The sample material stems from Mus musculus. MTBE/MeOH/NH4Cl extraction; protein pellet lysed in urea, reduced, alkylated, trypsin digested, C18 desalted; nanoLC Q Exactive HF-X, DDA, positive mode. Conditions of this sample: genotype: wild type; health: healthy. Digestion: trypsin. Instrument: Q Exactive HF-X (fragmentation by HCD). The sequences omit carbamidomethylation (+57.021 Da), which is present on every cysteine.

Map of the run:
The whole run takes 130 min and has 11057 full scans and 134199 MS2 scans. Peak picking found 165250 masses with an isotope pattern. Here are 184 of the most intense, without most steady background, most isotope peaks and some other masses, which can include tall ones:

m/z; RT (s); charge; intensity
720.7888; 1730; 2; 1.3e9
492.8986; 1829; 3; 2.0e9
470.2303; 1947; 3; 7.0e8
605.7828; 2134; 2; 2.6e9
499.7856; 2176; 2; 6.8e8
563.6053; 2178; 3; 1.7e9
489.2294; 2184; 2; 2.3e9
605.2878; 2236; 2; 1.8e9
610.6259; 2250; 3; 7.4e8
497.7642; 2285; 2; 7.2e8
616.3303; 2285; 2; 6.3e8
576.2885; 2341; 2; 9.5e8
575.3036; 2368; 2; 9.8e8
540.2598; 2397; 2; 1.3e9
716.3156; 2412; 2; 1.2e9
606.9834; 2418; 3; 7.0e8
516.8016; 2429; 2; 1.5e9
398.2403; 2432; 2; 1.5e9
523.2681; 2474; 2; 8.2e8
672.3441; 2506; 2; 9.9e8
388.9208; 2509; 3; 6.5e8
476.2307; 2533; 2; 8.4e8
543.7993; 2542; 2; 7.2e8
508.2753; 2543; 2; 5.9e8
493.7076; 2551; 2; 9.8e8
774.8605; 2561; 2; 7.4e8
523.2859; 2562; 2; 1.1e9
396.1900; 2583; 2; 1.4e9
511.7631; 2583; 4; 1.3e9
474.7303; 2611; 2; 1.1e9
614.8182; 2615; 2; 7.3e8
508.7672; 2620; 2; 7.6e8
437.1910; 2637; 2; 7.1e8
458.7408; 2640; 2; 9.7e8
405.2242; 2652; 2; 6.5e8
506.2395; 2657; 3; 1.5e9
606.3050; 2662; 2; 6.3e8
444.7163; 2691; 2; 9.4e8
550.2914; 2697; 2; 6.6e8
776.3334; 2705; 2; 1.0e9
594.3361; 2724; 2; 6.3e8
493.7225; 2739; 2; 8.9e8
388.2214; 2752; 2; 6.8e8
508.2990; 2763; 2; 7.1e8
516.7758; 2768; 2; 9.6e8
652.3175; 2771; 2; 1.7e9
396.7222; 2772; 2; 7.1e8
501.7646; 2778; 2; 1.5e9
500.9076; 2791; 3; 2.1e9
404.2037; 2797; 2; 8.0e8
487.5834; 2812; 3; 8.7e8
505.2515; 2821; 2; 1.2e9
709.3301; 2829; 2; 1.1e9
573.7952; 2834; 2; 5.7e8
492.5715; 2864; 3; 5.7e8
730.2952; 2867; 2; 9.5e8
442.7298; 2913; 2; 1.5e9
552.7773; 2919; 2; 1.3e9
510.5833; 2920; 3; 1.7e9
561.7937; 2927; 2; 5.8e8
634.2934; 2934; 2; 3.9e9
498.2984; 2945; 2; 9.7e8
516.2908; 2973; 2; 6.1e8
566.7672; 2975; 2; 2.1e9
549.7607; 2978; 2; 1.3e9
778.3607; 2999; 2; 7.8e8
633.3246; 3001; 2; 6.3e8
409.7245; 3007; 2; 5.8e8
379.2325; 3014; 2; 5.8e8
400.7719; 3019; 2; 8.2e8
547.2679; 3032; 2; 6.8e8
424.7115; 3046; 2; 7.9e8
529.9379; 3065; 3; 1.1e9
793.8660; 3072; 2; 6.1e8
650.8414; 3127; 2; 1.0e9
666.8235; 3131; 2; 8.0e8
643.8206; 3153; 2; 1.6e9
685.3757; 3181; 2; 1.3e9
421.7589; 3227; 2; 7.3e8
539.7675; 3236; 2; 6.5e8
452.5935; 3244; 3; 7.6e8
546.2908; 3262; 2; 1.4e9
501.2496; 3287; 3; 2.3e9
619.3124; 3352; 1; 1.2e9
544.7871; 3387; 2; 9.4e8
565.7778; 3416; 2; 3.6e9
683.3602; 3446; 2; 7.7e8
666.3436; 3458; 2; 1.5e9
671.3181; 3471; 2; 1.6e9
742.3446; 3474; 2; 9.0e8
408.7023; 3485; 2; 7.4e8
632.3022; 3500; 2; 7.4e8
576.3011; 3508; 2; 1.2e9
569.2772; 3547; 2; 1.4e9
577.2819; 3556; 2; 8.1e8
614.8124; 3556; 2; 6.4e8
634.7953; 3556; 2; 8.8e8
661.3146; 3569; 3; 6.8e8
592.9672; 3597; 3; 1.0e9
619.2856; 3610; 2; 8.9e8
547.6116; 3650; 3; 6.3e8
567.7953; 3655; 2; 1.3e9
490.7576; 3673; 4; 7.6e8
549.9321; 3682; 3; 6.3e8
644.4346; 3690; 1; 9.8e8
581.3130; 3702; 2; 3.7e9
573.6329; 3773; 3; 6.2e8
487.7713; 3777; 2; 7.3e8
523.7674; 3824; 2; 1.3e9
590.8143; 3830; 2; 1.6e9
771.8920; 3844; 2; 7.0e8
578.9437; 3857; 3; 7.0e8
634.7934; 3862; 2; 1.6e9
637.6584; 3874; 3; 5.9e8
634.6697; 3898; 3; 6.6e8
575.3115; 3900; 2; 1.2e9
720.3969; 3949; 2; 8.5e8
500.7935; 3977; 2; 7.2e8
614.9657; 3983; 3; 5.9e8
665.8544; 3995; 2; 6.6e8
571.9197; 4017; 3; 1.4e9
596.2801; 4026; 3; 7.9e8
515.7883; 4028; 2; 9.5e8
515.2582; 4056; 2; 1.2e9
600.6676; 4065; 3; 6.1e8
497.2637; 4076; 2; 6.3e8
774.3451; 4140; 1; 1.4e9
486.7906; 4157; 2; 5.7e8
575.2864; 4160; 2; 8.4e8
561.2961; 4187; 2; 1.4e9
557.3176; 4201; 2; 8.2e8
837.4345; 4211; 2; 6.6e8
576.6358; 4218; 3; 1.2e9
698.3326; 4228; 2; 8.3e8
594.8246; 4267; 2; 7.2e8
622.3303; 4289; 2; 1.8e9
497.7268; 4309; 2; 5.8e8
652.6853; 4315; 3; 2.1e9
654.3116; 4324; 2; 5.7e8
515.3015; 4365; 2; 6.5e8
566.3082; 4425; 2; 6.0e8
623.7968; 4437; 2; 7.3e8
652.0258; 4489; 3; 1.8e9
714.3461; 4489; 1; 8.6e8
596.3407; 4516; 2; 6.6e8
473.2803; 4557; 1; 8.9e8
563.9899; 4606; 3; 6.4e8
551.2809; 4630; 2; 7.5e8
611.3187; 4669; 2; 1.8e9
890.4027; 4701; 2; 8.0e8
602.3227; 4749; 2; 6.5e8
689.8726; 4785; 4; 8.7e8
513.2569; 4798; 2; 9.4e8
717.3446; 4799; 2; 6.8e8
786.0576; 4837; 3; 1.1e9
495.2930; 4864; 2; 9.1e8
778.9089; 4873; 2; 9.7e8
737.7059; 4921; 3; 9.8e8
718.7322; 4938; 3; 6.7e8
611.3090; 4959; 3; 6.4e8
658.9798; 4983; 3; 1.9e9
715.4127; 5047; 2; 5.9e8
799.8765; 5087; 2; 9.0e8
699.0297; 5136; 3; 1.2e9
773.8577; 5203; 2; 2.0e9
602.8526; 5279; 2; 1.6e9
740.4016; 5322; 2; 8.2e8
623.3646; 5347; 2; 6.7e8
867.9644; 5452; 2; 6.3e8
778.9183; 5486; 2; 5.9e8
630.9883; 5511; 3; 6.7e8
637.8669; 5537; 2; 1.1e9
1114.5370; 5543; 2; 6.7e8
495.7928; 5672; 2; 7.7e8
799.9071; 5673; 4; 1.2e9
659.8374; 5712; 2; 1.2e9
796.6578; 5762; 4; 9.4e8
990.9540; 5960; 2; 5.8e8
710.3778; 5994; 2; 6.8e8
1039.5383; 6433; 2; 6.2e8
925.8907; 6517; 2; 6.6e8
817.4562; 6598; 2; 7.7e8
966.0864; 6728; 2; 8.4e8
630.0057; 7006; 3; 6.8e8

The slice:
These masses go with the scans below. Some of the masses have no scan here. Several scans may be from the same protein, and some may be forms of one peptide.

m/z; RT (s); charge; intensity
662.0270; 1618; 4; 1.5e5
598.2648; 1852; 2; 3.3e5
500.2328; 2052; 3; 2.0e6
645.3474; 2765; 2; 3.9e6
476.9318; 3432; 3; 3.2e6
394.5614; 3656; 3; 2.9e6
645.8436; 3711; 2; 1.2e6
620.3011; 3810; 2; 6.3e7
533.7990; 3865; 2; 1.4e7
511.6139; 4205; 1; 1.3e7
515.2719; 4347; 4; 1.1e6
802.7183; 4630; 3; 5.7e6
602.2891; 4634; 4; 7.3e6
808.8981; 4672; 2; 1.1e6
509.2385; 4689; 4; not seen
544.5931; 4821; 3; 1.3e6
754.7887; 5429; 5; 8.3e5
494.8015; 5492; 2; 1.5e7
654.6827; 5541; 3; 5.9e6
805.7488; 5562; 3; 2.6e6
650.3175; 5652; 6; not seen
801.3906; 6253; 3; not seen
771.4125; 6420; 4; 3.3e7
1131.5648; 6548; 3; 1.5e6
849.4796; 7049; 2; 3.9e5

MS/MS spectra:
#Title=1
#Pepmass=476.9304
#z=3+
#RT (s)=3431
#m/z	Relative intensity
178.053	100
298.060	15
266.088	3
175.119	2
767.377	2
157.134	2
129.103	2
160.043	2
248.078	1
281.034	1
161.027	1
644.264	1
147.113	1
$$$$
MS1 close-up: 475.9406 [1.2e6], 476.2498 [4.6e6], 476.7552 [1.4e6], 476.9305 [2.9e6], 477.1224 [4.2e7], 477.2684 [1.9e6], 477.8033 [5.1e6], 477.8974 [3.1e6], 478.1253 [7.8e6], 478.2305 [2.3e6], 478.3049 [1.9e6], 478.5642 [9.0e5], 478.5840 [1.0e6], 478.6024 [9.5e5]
Call: TNAQTGLPEVTIGK
Posterior probability: 60%
Alternative assignments: other (confidence 40%)
Protein: BPI fold-containing family A member 2 (Bpifa2, P07743), if the peptide is right
Annotated peaks: 129.103 -> y1-H2O | 147.113 -> y1

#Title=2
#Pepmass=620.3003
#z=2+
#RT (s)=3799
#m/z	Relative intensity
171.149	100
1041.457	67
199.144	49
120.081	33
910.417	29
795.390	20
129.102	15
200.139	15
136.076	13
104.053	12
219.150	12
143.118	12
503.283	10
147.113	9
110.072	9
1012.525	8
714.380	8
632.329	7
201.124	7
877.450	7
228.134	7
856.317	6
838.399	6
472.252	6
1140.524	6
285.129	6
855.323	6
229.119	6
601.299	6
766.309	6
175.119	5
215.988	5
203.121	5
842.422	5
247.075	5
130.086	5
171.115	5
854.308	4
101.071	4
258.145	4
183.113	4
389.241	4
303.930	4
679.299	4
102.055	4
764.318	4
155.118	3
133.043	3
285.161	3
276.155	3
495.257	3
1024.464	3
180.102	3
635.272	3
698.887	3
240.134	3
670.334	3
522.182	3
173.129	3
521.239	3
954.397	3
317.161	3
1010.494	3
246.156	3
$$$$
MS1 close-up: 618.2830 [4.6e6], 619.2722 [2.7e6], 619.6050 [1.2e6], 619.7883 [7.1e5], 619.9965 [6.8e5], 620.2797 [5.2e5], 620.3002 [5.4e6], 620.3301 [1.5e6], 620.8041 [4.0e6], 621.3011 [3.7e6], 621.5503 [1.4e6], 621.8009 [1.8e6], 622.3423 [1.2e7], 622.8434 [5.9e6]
Call: VVMDYENLEK
Posterior probability: 99%
Protein: Purine nucleoside phosphorylase (Pnp, P23492)
Annotated peaks: 171.149 -> a2 | 1041.457 -> y8 | 199.144 -> b2 | 910.417 -> y7 | 795.390 -> y6 | 129.102 -> y1-H2O | 200.139 -> internal NL-CO | 136.076 -> immonium Y | 104.053 -> immonium M | 503.283 -> y4 | 147.113 -> y1 | 632.329 -> y5 | 228.134 -> internal NL | 1140.524 -> y9 | 247.075 -> internal MD | 130.086 -> y1-NH3 | 258.145 -> y2-H2O | 389.241 -> y3 | 102.055 -> immonium E | 276.155 -> y2 | 522.182 -> internal DYEN

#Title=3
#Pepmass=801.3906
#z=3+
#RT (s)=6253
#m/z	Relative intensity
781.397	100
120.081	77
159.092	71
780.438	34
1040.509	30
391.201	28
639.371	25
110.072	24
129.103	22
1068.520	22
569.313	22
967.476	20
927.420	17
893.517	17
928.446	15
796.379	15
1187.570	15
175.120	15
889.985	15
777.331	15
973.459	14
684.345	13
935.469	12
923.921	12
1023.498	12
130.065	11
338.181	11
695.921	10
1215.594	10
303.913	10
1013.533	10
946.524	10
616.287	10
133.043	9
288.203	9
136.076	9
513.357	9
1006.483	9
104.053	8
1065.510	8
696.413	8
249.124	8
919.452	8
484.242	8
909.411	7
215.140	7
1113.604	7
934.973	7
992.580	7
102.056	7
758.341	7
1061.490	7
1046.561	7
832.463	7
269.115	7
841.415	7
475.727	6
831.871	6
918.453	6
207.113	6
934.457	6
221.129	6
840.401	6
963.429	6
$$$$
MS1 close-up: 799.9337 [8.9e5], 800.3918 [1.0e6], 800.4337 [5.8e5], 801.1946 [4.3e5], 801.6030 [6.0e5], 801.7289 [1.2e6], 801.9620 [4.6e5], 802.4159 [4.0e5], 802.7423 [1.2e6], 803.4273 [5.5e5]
Call: TVHLDETMLFFTWPDGHVTR
Posterior probability: 99%
Protein: Trimethyllysine dioxygenase, mitochondrial (Tmlhe, Q91ZE0)
Annotated peaks: 781.397 -> y7 | 120.081 -> immonium F | 159.092 -> immonium W | 1040.509 -> b9 | 391.201 -> y7++ | 110.072 -> immonium H | 1068.520 -> y9 | 569.313 -> y5 | 967.476 -> y8 | 927.420 -> b8 | 796.379 -> b7 | 1187.570 -> b10 | 175.120 -> y1 | 684.345 -> y6 | 338.181 -> b3 | 1215.594 -> y10 | 104.053 -> immonium M | 249.124 -> internal FT | 484.242 -> y8++ | 909.411 -> b8-H2O | 102.056 -> immonium E | 475.727 -> y8-NH3++ | 221.129 -> internal FT-CO

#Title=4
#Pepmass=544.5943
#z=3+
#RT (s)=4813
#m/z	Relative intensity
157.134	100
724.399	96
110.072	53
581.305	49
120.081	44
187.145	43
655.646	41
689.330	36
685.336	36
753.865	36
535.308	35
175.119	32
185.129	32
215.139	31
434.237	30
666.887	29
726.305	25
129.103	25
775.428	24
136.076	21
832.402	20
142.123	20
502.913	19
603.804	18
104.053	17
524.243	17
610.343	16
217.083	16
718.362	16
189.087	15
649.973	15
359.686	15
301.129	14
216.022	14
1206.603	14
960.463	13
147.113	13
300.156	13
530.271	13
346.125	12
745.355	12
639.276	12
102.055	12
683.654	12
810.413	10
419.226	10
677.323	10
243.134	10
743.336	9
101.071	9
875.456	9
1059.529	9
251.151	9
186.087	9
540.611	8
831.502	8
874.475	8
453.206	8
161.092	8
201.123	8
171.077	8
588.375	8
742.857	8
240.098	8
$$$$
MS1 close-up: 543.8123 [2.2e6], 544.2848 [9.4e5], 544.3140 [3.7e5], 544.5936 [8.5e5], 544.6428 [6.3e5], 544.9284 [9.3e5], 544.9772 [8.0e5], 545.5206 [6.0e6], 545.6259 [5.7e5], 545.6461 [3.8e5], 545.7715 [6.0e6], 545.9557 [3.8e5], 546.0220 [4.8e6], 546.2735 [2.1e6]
Call: FGVRFPAMSDAYDR
Posterior probability: 99%
Protein: Purine nucleoside phosphorylase (Pnp, P23492)
Annotated peaks: 120.081 -> immonium F | 175.119 -> y1 | 726.305 -> y6 | 775.428 -> b7 | 136.076 -> immonium Y | 104.053 -> immonium M | 524.243 -> y4 | 639.276 -> y5 | 453.206 -> y3 | 742.857 -> y13++
Another precursor seems to contribute: ITSEELHYFVQNHFTSAR, charge 4, m/z 545.52; its peaks: 215.139 -> b2 | 434.237 -> y4 | 581.305 -> y5 | 718.362 -> y6 | 832.402 -> y7 | 960.463 -> y8 | 1059.529 -> y9 | 1206.603 -> y10

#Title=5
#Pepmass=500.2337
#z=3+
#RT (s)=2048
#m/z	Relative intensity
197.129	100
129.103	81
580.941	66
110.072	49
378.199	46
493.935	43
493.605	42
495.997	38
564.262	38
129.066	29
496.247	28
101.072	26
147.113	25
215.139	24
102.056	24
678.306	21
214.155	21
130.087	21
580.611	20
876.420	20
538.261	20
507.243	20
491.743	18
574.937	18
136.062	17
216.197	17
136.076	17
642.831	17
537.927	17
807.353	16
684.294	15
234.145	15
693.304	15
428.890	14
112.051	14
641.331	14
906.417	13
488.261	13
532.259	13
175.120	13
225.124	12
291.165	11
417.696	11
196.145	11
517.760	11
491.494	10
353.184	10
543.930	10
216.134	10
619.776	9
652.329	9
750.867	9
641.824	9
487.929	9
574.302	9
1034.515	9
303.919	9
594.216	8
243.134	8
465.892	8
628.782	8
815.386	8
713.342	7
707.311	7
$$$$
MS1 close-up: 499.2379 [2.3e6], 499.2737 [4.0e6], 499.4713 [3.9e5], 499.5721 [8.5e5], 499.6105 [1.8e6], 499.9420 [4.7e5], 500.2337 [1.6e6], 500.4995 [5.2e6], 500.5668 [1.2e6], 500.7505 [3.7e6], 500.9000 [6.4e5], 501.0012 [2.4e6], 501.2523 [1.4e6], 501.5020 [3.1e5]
Call: LEENHYNTYTSK
Posterior probability: 99%
Protein: Fibroblast growth factor 1 (Fgf1, P61148)
Annotated peaks: 129.103 -> y1-H2O | 110.072 -> immonium H | 564.262 -> y9++ | 147.113 -> y1 | 215.139 -> a2 | 102.056 -> immonium E | 130.087 -> y1-NH3 | 876.420 -> y7 | 507.243 -> y8++ | 136.076 -> immonium Y | 684.294 -> y11-H2O++ | 234.145 -> y2 | 693.304 -> y11++ | 225.124 -> b2-H2O | 216.134 -> y2-H2O | 619.776 -> y10-H2O++ | 243.134 -> b2 | 628.782 -> y10++ | 713.342 -> y6
Another precursor seems to contribute: QIQESEHIKVENGESGSK, charge 4, m/z 500.50; its peaks: 291.165 -> y3 | 378.199 -> y4 | 678.306 -> y7 | 807.353 -> y8 | 906.417 -> y9 | 1034.515 -> y10

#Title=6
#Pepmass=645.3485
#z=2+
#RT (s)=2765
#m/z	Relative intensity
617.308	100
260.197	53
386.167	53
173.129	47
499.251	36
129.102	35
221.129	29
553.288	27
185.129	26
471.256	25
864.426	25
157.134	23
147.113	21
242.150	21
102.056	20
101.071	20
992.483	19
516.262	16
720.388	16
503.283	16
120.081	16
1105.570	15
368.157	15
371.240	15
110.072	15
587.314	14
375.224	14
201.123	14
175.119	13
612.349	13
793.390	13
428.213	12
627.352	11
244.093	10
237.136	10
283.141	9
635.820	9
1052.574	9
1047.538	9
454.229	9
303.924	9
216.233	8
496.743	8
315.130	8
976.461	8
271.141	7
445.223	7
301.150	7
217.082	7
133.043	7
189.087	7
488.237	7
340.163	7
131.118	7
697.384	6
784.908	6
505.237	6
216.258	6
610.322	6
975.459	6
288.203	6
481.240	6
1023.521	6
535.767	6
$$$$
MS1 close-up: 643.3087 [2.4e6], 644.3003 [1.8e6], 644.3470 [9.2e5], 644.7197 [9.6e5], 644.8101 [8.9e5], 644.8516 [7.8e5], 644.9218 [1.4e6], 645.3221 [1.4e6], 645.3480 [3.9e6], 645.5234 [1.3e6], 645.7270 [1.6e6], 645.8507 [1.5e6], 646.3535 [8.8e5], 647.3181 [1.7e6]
Call: AILQATMREEK
Posterior probability: 99%
Protein: Aminoacyl tRNA synthase complex-interacting multifunctional protein 1 (Aimp1, P31230)
Annotated peaks: 129.102 -> y1-H2O | 553.288 -> y9++ | 185.129 -> b2 | 864.426 -> y7 | 157.134 -> a2 | 147.113 -> y1 | 102.056 -> immonium E | 101.071 -> immonium Q | 992.483 -> y8 | 1105.570 -> y9 | 793.390 -> y6 | 283.141 -> internal QAT-H2O | 496.743 -> y8++ | 301.150 -> internal QAT | 488.237 -> y8-NH3++ | 975.459 -> y8-NH3

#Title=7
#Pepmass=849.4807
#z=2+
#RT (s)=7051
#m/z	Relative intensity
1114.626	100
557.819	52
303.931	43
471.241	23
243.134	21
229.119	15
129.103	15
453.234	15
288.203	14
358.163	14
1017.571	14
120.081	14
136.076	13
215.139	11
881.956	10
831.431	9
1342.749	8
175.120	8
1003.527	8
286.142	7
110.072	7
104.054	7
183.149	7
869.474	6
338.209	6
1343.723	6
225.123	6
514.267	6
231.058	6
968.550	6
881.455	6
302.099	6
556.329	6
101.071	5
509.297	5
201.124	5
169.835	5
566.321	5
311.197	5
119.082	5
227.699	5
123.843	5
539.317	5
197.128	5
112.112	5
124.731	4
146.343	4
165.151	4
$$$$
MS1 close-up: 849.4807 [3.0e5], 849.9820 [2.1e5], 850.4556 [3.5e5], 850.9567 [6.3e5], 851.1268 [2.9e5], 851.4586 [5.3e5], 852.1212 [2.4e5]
Call: ELIDLPPFEIVTGVR
Posterior probability: 90%
Protein: C->U-editing enzyme APOBEC-2 (Apobec2, Q9WV35)
Annotated peaks: 1114.626 -> y10 | 557.819 -> y10++ | 471.241 -> b4 | 243.134 -> b2 | 229.119 -> internal ID | 453.234 -> b4-H2O | 1017.571 -> y9 | 120.081 -> immonium F | 215.139 -> a2 | 1342.749 -> y12 | 175.120 -> y1 | 338.209 -> b3-H2O | 225.123 -> b2-H2O | 509.297 -> y9++ | 201.124 -> internal VT | 566.321 -> b5-H2O

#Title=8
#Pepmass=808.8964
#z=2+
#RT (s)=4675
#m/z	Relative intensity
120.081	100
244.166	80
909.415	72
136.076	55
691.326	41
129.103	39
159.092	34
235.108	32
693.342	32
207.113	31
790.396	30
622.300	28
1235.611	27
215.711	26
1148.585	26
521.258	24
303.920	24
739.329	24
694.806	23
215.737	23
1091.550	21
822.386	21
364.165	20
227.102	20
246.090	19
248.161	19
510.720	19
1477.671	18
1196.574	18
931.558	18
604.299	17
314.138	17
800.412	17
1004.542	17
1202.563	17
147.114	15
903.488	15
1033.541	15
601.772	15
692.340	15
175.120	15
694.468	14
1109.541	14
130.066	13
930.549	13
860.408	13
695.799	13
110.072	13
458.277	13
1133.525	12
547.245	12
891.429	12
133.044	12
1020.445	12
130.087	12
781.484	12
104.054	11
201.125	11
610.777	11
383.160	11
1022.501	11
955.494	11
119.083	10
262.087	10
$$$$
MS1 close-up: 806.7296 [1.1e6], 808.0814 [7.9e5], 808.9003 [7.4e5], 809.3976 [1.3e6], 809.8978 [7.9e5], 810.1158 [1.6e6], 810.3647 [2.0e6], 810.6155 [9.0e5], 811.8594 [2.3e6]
Call: FSFSGSTLVSSSADPK
Posterior probability: 99%
Protein: Neutral alpha-glucosidase AB (Ganab, Q8BHN3)
Annotated peaks: 120.081 -> immonium F | 244.166 -> y2 | 691.326 -> y7 | 129.103 -> y1-H2O | 235.108 -> b2 | 207.113 -> a2 | 790.396 -> y8 | 1235.611 -> y13 | 1148.585 -> y12 | 1091.550 -> y11 | 364.165 -> b3-H2O | 604.299 -> y6 | 1004.542 -> y10 | 147.114 -> y1 | 903.488 -> y9 | 130.087 -> y1-NH3

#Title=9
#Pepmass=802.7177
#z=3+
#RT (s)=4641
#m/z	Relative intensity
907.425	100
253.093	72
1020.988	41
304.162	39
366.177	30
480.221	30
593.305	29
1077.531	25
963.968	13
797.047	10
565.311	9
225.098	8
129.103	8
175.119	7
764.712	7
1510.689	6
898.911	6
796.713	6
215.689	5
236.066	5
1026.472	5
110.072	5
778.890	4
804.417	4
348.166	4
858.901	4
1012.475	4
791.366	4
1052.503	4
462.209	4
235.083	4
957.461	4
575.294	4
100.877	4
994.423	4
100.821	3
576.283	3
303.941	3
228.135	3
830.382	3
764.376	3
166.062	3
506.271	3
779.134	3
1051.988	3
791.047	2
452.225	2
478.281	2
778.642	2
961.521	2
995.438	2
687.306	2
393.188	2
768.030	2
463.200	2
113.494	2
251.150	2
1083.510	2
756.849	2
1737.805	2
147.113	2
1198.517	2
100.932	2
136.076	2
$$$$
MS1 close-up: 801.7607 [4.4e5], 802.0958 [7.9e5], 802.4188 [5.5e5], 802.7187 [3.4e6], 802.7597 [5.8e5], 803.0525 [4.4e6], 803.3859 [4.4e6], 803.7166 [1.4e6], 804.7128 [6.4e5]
Call: DHINLPGFCGQNPLRGPNDER
Posterior probability: 99%
Protein: Purine nucleoside phosphorylase (Pnp, P23492)
Annotated peaks: 907.425 -> y16++ | 253.093 -> b2 | 1020.988 -> y18++ | 304.162 -> y2 | 366.177 -> b3 | 480.221 -> b4 | 593.305 -> b5 | 1077.531 -> y19++ | 963.968 -> y17++ | 797.047 -> precursor-NH3+++ | 565.311 -> a5 | 225.098 -> a2 | 175.119 -> y1 | 764.712 -> y20+++ iso1 | 898.911 -> y16-NH3++ | 796.713 -> precursor-H2O+++ | 110.072 -> immonium H | 348.166 -> b3-H2O | 858.901 -> y15++ | 1012.475 -> y18-NH3++ | 462.209 -> b4-H2O | 235.083 -> b2-H2O | 575.294 -> b5-H2O | 576.283 -> b5-NH3 | 228.135 -> internal IN | 830.382 -> y14++ | 764.376 -> y20+++ | 1051.988 -> b19++ | 452.225 -> a4 | 478.281 -> internal HINL | 687.306 -> y6 | 251.150 -> internal HI | 756.849 -> y13++

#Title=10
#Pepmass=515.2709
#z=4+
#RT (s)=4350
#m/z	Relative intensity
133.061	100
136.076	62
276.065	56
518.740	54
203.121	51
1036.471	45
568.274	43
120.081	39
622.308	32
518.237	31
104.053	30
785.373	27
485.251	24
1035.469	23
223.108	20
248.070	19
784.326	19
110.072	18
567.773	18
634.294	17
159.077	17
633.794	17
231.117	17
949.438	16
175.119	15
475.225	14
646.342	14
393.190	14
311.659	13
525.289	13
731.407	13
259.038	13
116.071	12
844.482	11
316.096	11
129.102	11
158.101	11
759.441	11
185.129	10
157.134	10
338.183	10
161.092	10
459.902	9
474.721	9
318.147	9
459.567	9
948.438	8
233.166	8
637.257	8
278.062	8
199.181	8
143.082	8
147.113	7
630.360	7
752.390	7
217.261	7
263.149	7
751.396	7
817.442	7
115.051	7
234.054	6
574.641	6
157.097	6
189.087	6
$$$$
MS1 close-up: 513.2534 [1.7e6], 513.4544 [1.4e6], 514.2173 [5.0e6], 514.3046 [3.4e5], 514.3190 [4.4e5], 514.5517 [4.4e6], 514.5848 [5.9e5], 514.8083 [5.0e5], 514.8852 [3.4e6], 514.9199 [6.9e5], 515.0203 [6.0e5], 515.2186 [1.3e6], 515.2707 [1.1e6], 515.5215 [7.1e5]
Call: none found

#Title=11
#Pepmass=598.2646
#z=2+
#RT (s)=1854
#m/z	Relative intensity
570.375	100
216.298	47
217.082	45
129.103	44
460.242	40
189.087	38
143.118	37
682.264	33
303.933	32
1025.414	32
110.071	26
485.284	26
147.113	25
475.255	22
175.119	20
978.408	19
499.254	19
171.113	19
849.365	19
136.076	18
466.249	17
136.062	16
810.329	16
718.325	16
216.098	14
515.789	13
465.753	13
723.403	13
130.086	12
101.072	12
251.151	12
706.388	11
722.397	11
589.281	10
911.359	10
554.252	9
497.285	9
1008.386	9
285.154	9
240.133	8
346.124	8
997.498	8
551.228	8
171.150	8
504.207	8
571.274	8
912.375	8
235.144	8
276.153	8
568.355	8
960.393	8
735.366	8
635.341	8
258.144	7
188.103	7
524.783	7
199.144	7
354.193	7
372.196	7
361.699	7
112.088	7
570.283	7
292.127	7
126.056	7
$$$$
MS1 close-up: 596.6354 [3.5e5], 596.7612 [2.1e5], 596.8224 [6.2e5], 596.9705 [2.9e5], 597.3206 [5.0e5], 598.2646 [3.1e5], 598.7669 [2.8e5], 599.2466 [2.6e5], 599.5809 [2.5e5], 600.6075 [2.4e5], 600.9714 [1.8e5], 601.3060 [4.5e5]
Call: AVNTQMCSER
Posterior probability: 99%
Protein: Centrosomal protein of 131 kDa (Cep131, Q62036)
Annotated peaks: 143.118 -> a2 | 682.264 -> y5 | 1025.414 -> y8 | 175.119 -> y1 | 171.113 -> b2 | 810.329 -> y6 | 101.072 -> immonium Q | 911.359 -> y7 | 1008.386 -> y8-NH3 | 285.154 -> b3 | 551.228 -> y4 | 504.207 -> y8-H2O++ | 112.088 -> immonium R-NH3

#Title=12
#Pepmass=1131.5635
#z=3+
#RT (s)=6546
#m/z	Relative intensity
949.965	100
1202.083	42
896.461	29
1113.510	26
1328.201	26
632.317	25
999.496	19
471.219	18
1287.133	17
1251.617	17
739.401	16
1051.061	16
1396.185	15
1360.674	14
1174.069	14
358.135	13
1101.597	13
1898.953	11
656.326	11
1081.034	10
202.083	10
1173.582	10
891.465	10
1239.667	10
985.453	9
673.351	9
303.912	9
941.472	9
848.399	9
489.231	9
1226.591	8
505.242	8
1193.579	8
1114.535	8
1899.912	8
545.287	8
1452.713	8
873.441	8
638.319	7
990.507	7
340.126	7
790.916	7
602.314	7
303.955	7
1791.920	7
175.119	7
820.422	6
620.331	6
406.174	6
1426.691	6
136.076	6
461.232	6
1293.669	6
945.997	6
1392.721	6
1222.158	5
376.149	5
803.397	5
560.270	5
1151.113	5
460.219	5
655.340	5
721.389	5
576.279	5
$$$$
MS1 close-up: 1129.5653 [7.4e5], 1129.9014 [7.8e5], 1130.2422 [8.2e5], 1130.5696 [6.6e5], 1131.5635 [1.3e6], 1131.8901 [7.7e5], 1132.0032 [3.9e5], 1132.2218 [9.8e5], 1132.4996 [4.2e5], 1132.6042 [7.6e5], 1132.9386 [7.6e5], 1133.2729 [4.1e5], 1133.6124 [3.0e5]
Call: NSSSIIAFAVGGQYVPGNGFSLIGAHTDSPCLR
Posterior probability: 99%
Protein: Aspartyl aminopeptidase (Dnpep, Q9Z2W0)
Annotated peaks: 949.965 -> y18++ | 1202.083 -> y23++ | 1113.510 -> y10 | 632.317 -> y5 | 999.496 -> y19++ | 471.219 -> b5-H2O | 1287.133 -> y25++ | 1251.617 -> y24++ | 1396.185 -> y27++ | 1360.674 -> y26++ | 358.135 -> b4-H2O | 1898.953 -> y18 | 656.326 -> b7-NH3 | 1081.034 -> y20++ | 202.083 -> b2 | 1173.582 -> y22++ | 891.465 -> b9 | 985.453 -> y8 | 673.351 -> b7 | 848.399 -> y7 | 489.231 -> b5 | 1226.591 -> y11 | 1193.579 -> y23-NH3++ | 545.287 -> y4 | 1452.713 -> y28++ | 873.441 -> b9-H2O | 602.314 -> b6 | 175.119 -> y1 | 820.422 -> b8 | 406.174 -> internal GGQY | 1426.691 -> y13 | 136.076 -> immonium Y | 376.149 -> b4 | 803.397 -> b8-NH3 | 655.340 -> b7-H2O

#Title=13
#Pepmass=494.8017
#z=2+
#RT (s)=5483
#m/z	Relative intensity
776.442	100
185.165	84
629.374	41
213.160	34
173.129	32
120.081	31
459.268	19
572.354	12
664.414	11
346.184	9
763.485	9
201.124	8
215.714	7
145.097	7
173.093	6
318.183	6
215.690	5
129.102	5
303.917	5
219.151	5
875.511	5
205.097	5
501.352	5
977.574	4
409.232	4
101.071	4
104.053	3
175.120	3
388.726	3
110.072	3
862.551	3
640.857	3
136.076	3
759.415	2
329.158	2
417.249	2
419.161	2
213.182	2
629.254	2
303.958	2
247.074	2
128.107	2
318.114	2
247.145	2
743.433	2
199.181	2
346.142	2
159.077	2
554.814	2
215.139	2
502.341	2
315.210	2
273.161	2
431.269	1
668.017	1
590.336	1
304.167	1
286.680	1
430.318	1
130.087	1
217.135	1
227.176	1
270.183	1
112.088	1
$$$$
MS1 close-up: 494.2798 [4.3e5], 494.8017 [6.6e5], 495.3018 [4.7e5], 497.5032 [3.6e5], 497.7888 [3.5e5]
Call: LVFGLLNGR
Posterior probability: 99%
Protein: Purine nucleoside phosphorylase (Pnp, P23492)
Annotated peaks: 776.442 -> y7 | 185.165 -> a2 | 629.374 -> y6 | 213.160 -> b2 | 120.081 -> immonium F | 459.268 -> y4 | 572.354 -> y5 | 346.184 -> y3 | 318.183 -> internal FGL | 219.151 -> internal VF-CO | 875.511 -> y8 | 205.097 -> internal FG | 175.120 -> y1 | 388.726 -> y7++ | 759.415 -> y7-NH3 | 329.158 -> y3-NH3 | 417.249 -> b4 | 247.145 -> internal VF | 199.181 -> internal LL-CO | 431.269 -> internal FGLL | 304.167 -> internal VFG | 286.680 -> y5++ | 227.176 -> internal LL | 112.088 -> immonium R-NH3

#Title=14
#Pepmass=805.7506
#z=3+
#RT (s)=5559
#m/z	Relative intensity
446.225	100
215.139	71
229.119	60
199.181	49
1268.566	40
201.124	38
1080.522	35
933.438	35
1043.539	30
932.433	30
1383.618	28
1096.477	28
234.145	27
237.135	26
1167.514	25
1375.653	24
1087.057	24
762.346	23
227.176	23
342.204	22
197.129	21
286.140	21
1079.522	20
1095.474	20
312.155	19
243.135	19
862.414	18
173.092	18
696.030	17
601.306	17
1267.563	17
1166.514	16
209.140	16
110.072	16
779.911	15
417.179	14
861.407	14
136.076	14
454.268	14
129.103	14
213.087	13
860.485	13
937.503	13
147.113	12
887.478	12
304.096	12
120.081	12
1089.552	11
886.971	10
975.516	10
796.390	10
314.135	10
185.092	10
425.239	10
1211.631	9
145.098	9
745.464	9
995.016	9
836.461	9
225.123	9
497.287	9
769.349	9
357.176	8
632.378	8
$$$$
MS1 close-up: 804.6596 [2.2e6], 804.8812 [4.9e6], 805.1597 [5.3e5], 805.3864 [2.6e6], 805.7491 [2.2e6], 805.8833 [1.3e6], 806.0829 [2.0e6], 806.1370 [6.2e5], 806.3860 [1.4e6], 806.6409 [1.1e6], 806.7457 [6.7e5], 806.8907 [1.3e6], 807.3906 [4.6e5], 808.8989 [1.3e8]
Call: EISPDTTLLDLQNN(deam)DISELRK
Posterior probability: 95%
Protein: Biglycan (Bgn, P28653)
Annotated peaks: 215.139 -> a2 | 1043.539 -> y18++ | 1087.057 -> y19++ | 342.204 -> internal LLD | 312.155 -> b3-H2O | 243.135 -> b2 | 696.030 -> y18+++ | 779.911 -> y13++ | 129.103 -> y1-H2O | 860.485 -> y7 | 937.503 -> y16++ | 147.113 -> y1 | 887.478 -> y15++ iso1 | 1089.552 -> y9 | 886.971 -> y15++ | 975.516 -> y8 | 314.135 -> internal PDT | 745.464 -> y6 | 995.016 -> y17++ | 836.461 -> y14++ | 225.123 -> b2-H2O | 357.176 -> internal DLQ | 632.378 -> y5

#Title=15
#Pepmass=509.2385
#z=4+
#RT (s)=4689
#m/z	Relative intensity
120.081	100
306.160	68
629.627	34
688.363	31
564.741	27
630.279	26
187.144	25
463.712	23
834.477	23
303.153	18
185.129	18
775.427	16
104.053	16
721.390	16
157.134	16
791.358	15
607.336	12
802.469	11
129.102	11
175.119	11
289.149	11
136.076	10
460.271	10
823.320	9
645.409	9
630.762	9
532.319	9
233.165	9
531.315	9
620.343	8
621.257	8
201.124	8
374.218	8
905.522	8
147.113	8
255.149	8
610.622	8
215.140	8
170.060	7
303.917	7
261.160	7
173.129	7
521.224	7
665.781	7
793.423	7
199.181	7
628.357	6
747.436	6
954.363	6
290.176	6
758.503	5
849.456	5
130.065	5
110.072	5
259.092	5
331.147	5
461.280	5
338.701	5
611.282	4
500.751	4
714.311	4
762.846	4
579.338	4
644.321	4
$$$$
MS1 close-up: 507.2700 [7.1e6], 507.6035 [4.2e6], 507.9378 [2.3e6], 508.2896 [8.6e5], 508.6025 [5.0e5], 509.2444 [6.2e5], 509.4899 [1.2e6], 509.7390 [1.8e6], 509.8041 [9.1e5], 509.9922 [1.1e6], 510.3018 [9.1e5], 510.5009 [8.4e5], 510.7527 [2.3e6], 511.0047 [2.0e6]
Call: FGVRFPAMSDAYDRDMR
Posterior probability: 99%
Protein: Purine nucleoside phosphorylase (Pnp, P23492)
Annotated peaks: 120.081 -> immonium F | 306.160 -> y2 | 629.627 -> y16+++ | 564.741 -> y9++ | 463.712 -> y7++ | 775.427 -> b7 | 104.053 -> immonium M | 607.336 -> b5 | 175.119 -> y1 | 289.149 -> y4++ | 136.076 -> immonium Y | 460.271 -> b4 | 621.257 -> y10-H2O++ | 610.622 -> y15+++ | 521.224 -> y8++ | 665.781 -> y11++ | 747.436 -> a7 | 714.311 -> y12++ | 579.338 -> a5

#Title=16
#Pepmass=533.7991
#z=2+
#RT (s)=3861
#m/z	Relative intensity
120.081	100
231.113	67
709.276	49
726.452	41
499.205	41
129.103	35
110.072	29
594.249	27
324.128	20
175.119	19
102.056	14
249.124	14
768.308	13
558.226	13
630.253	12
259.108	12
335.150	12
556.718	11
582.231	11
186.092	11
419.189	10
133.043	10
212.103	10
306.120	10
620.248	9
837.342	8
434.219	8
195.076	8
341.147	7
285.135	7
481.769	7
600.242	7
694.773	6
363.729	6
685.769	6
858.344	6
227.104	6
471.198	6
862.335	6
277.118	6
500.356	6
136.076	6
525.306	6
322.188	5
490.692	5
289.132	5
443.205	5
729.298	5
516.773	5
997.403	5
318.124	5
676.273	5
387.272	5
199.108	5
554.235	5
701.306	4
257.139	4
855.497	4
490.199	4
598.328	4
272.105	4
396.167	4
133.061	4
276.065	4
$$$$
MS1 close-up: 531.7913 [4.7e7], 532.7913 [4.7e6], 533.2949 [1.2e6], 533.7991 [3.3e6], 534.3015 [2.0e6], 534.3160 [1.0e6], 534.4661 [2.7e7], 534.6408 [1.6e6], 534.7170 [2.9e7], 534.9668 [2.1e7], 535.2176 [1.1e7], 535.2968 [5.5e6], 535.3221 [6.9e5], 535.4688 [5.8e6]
Call: NPEPELLVR
Posterior probability: 90%
Protein: Neutral alpha-glucosidase AB (Ganab, Q8BHN3)
Annotated peaks: 726.452 -> y6 | 175.119 -> y1 | 102.056 -> immonium E | 212.103 -> b2 | 195.076 -> b2-NH3 | 341.147 -> b3 | 363.729 -> y6++ | 500.356 -> y4 | 387.272 -> y3 | 855.497 -> y7
Another precursor seems to contribute: EFGEHFEFDCKDCVCR, charge 4, m/z 534.47; its peaks: 277.118 -> b2 | 335.150 -> y2 | 434.219 -> y3 | 594.249 -> y4 | 600.242 -> b5 | 709.276 -> y5 | 997.403 -> y7

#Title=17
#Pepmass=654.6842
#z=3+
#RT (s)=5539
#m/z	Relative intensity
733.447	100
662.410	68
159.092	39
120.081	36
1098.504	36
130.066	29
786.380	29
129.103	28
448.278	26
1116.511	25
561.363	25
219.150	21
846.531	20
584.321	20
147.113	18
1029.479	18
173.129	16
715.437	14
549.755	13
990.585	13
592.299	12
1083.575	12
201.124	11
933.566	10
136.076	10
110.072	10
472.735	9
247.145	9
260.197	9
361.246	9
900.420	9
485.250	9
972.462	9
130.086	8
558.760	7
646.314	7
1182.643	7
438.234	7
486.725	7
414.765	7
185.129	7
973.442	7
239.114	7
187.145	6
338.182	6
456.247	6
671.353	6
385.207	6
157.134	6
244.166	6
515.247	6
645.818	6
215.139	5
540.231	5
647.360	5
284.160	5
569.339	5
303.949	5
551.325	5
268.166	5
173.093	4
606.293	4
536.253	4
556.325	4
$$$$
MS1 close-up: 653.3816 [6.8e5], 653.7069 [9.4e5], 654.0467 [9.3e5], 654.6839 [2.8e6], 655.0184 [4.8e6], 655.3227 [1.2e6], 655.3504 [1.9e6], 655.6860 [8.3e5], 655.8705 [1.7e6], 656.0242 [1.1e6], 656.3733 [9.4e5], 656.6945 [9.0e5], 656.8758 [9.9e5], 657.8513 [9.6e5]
Call: FVTHVSDWGSLATISTIK
Posterior probability: 99%
Protein: Protein CREG1 (Creg1, O88668)
Annotated peaks: 733.447 -> y7 | 662.410 -> y6 | 159.092 -> immonium W | 120.081 -> immonium F | 1098.504 -> b10-H2O | 786.380 -> b7 | 129.103 -> y1-H2O | 448.278 -> y4 | 1116.511 -> b10 | 561.363 -> y5 | 219.150 -> a2 | 846.531 -> y8 | 584.321 -> b5 | 147.113 -> y1 | 1029.479 -> b9 | 173.129 -> internal VT-CO | 715.437 -> y7-H2O | 549.755 -> b10-H2O++ | 990.585 -> y10 | 201.124 -> internal VT | 933.566 -> y9 | 110.072 -> immonium H | 247.145 -> b2 | 260.197 -> y2 | 361.246 -> y3 | 485.250 -> b4 | 972.462 -> b8 | 130.086 -> y1-NH3 | 558.760 -> b10++ | 414.765 -> y8-H2O++ | 185.129 -> internal LA | 239.114 -> internal TH | 187.145 -> internal TI-CO | 338.182 -> internal VTH | 671.353 -> b6 | 157.134 -> internal LA-CO | 515.247 -> b9++ | 215.139 -> internal TI | 173.093 -> internal AT | 606.293 -> b11-H2O++ | 556.325 -> a5

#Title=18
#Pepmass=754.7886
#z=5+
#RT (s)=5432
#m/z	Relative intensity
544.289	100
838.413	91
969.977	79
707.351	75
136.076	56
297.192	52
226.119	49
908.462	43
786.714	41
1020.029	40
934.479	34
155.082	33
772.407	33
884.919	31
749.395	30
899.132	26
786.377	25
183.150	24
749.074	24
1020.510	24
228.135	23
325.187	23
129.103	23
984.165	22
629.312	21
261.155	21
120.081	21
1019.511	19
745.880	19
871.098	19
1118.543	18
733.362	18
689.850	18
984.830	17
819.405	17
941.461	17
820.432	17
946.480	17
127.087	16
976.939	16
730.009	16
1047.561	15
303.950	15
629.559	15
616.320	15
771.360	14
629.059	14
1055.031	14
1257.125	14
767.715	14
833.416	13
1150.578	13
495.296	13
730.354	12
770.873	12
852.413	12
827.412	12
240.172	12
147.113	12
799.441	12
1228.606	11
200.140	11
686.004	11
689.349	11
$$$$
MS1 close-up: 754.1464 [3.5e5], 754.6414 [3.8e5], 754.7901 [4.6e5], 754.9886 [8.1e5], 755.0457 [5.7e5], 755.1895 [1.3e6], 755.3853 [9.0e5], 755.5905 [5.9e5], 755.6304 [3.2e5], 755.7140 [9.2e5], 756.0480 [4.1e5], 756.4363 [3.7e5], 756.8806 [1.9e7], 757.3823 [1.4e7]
Call: VPLKHEYIENVGQCHNHMIGVGPILNIYPWNK
Posterior probability: 90%
Protein: Trimethyllysine dioxygenase, mitochondrial (Tmlhe, Q91ZE0)
Annotated peaks: 544.289 -> y4 | 838.413 -> b22+++ | 707.351 -> y5 | 136.076 -> immonium Y | 908.462 -> b24+++ | 786.714 -> b20+++ iso1 | 934.479 -> y7 | 786.377 -> b20+++ | 129.103 -> y1-H2O | 984.165 -> b26+++ | 261.155 -> y2 | 745.880 -> b13-NH3++ | 819.405 -> b21+++ | 820.432 -> y6 | 1047.561 -> y8 | 1257.125 -> b22++ | 1150.578 -> b19++ | 147.113 -> y1 | 1228.606 -> b21++ | 686.004 -> b17+++
Another precursor seems to contribute: GPAVGIDLGTTYSCVGVFQHGK, charge 3, m/z 755.05; its peaks: 155.082 -> b2 | 226.119 -> b3 | 325.187 -> b4 | 495.296 -> b6 | 616.320 -> y5 | 772.407 -> y7 | 1118.543 -> y10

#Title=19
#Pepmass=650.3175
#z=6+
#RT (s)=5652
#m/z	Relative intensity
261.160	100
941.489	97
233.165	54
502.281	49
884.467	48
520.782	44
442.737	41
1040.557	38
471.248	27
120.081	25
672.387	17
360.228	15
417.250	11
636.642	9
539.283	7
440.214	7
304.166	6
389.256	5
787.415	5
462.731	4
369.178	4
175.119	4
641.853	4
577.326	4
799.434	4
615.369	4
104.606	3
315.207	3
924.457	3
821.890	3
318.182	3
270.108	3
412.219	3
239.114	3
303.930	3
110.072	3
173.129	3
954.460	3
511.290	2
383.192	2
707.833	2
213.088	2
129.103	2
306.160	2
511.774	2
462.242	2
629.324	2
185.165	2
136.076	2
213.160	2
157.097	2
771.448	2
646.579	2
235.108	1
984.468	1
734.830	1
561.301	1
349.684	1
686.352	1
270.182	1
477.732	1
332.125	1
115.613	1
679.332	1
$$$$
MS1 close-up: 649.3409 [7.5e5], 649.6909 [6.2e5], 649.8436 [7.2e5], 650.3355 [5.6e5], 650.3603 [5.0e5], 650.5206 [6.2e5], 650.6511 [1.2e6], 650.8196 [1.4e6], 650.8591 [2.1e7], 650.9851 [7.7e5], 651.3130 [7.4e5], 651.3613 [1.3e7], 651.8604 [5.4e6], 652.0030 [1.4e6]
Call: THSDSKPYGPTSVGLDFSLPGMEHVYGIPEHADSLR
Posterior probability: 90%
Protein: Neutral alpha-glucosidase AB (Ganab, Q8BHN3)
Annotated peaks: 120.081 -> immonium F | 636.642 -> y17+++ | 462.731 -> y8++ | 175.119 -> y1 | 924.457 -> y8 | 821.890 -> b16++ | 239.114 -> b2 | 110.072 -> immonium H | 954.460 -> y17++ | 707.833 -> b14++ | 136.076 -> immonium Y | 561.301 -> y5 | 349.684 -> y6++ | 679.332 -> b13++

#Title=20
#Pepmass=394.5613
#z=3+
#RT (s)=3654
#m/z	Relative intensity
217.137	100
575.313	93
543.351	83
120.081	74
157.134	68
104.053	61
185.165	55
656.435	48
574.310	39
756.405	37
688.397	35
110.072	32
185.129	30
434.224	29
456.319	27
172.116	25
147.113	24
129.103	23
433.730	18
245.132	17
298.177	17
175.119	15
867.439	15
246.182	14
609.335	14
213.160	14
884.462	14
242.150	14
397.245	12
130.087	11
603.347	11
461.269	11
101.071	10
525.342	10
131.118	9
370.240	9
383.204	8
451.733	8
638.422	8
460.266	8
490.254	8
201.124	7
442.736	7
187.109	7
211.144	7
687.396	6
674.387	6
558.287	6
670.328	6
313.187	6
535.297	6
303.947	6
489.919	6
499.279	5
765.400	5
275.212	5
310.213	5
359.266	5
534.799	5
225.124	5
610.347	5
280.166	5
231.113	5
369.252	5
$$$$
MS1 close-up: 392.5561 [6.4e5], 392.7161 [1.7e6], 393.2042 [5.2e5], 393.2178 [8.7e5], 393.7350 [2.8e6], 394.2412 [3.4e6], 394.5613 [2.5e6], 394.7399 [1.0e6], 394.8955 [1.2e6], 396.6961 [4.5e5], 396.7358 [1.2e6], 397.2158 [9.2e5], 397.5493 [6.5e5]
Call: LAIQFGNYKK
Posterior probability: 99%
Protein: Biglycan (Bgn, P28653)
Annotated peaks: 120.081 -> immonium F | 157.134 -> a2 | 756.405 -> y6 | 185.129 -> b2 | 434.224 -> y7-NH3++ | 147.113 -> y1 | 129.103 -> y1-H2O | 867.439 -> y7-NH3 | 609.335 -> y5 | 884.462 -> y7 | 130.087 -> y1-NH3 | 101.071 -> immonium Q | 442.736 -> y7++ | 313.187 -> internal AIQ | 535.297 -> y9++ iso1 | 499.279 -> y8++ | 275.212 -> y2 | 534.799 -> y9++

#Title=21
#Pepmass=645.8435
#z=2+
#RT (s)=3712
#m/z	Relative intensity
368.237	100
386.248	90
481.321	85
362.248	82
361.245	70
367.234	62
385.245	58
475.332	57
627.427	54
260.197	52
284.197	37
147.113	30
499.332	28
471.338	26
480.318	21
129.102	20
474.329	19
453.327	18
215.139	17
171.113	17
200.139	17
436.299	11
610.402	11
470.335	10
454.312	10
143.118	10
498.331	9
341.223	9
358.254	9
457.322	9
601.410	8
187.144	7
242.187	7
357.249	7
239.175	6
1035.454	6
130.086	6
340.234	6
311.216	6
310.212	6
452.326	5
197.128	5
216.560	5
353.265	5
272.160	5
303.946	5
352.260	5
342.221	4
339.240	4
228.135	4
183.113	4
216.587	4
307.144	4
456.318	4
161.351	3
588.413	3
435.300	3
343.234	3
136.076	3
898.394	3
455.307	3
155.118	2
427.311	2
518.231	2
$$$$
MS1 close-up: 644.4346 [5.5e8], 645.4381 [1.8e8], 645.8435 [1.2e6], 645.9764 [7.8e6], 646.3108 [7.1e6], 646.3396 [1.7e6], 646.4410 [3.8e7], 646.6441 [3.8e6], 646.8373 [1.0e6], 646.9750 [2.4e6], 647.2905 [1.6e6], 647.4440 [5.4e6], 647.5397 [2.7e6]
Call: not identified

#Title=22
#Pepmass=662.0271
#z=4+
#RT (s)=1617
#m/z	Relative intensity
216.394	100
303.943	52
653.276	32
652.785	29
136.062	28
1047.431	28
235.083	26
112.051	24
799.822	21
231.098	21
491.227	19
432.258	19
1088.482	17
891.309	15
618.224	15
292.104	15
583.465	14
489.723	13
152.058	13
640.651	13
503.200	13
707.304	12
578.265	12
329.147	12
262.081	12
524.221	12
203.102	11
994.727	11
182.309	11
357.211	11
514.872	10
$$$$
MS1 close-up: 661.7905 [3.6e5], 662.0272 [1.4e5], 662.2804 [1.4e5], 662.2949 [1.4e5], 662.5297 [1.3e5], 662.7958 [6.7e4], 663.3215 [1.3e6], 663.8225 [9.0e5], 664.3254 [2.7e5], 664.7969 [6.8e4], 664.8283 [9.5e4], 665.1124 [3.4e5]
Call: TEDEGKVQHN(deam)GNCQPNEESPCSK
Posterior probability: 45%
Alternative assignments: TEDEGKVQHNGN(deam)CQPNEESPCSK (confidence 10%); other (confidence 45%)
Protein: Isoform 2 of Splicing regulatory glutamine/lysine-rich protein 1 (Srek1, Q8BZX4-2) (or a close relative), if the peptide is right
Annotated peaks, taking the likeliest candidate: 1047.431 -> y9 | 799.822 -> b14++ | 231.098 -> b2 | 491.227 -> y4 | 707.304 -> y6 | 578.265 -> y5 | 524.221 -> y9++ | 203.102 -> a2

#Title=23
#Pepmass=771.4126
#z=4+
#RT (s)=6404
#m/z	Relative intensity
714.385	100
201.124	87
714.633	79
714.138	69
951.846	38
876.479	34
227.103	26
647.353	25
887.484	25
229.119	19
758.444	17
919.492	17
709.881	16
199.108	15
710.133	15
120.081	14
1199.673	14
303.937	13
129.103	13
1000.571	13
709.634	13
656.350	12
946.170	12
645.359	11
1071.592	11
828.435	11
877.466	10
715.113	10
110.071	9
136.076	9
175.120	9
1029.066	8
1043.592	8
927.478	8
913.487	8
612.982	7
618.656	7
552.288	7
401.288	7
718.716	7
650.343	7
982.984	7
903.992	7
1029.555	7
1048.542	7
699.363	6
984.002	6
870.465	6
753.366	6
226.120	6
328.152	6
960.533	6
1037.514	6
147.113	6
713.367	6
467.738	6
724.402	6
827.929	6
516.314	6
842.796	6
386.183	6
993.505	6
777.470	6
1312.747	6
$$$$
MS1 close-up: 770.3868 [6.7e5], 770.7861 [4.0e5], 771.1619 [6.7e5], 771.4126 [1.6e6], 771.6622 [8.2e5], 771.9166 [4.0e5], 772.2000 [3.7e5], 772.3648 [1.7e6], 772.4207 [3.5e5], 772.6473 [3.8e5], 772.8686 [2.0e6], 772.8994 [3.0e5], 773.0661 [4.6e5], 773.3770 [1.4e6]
Call: DLPETLNELHLDHNKIQAIELEDLLR at M+1
Posterior probability: 45%
Alternative assignments: DLPETLDELHLDHNKIQAIELEDLLR (confidence 45%)
More than one peptide fits the precursor and some of the fragments.
Protein: Biglycan (Bgn, P28653), if the peptide is right
Annotated peaks, taking the likeliest candidate: 714.385 -> y24++++ iso1 | 201.124 -> a2 | 714.633 -> y24++++ iso2 | 714.138 -> y24++++ | 951.846 -> y24+++ | 876.479 -> y22+++ | 887.484 -> y7 | 229.119 -> b2 | 758.444 -> y6 | 919.492 -> y23+++ | 1199.673 -> y10 | 1000.571 -> y8 | 645.359 -> y5 | 110.071 -> immonium H | 175.120 -> y1 | 1029.066 -> y17++ | 401.288 -> y3 | 903.992 -> y15++ | 870.465 -> y7-NH3 | 328.152 -> internal PET | 960.533 -> y16++ | 516.314 -> y4 | 842.796 -> y21+++ | 1312.747 -> y11

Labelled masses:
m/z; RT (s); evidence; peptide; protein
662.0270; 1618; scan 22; TEDEGKVQHN(deam)GNCQPNEESPCSK (only a guess); Srek1 (or a close relative), if the peptide is right
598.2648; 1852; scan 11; AVNTQMCSER; Cep131
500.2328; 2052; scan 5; LEENHYNTYTSK; Fgf1
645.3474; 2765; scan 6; AILQATMREEK; Aimp1
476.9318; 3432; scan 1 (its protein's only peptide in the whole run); TNAQTGLPEVTIGK (uncertain); Bpifa2, if the peptide is right (rests on one peptide)
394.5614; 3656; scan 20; LAIQFGNYKK; Bgn
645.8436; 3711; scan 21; unlabelled; -
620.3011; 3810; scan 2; VVMDYENLEK; Pnp
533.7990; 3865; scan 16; NPEPELLVR; Ganab
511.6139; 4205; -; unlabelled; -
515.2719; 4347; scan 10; unlabelled; -
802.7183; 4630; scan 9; DHINLPGFCGQNPLRGPNDER; Pnp
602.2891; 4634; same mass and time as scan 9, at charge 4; DHINLPGFCGQNPLRGPNDER; Pnp
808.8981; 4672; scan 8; FSFSGSTLVSSSADPK; Ganab
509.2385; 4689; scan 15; FGVRFPAMSDAYDRDMR; Pnp
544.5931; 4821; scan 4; FGVRFPAMSDAYDR; Pnp
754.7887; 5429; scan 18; VPLKHEYIENVGQCHNHMIGVGPILNIYPWNK; Tmlhe
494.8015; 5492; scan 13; LVFGLLNGR; Pnp
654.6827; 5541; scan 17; FVTHVSDWGSLATISTIK; Creg1
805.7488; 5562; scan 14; EISPDTTLLDLQNN(deam)DISELRK; Bgn
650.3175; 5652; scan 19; THSDSKPYGPTSVGLDFSLPGMEHVYGIPEHADSLR; Ganab
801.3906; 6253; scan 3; TVHLDETMLFFTWPDGHVTR; Tmlhe
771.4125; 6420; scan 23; DLPETLNELHLDHNKIQAIELEDLLR at M+1 (only a guess); Bgn, if the peptide is right
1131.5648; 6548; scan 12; NSSSIIAFAVGGQYVPGNGFSLIGAHTDSPCLR; Dnpep
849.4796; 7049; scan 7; ELIDLPPFEIVTGVR; Apobec2

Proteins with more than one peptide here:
- Scans 2, 4, 9, 13 and 15: 5 peptides of Purine nucleoside phosphorylase (Pnp, P23492). These scans cover residues 68-76, 134-171 and 245-254 of its 289 residues.
- Scans 3 and 18: 2 peptides of Trimethyllysine dioxygenase, mitochondrial (Tmlhe, Q91ZE0). These scans cover residues 108-127 and 295-326 of its 421 residues.
- Scans 8, 16 and 19: 3 peptides of Neutral alpha-glucosidase AB (Ganab, Q8BHN3). These scans cover residues 232-267, 654-662 and 865-880 of its 944 residues.
- Scans 14 and 20: 2 peptides of Biglycan (Bgn, P28653). These scans cover residues 88-108 and 360-369 of its 369 residues. Scan 23 may belong here too.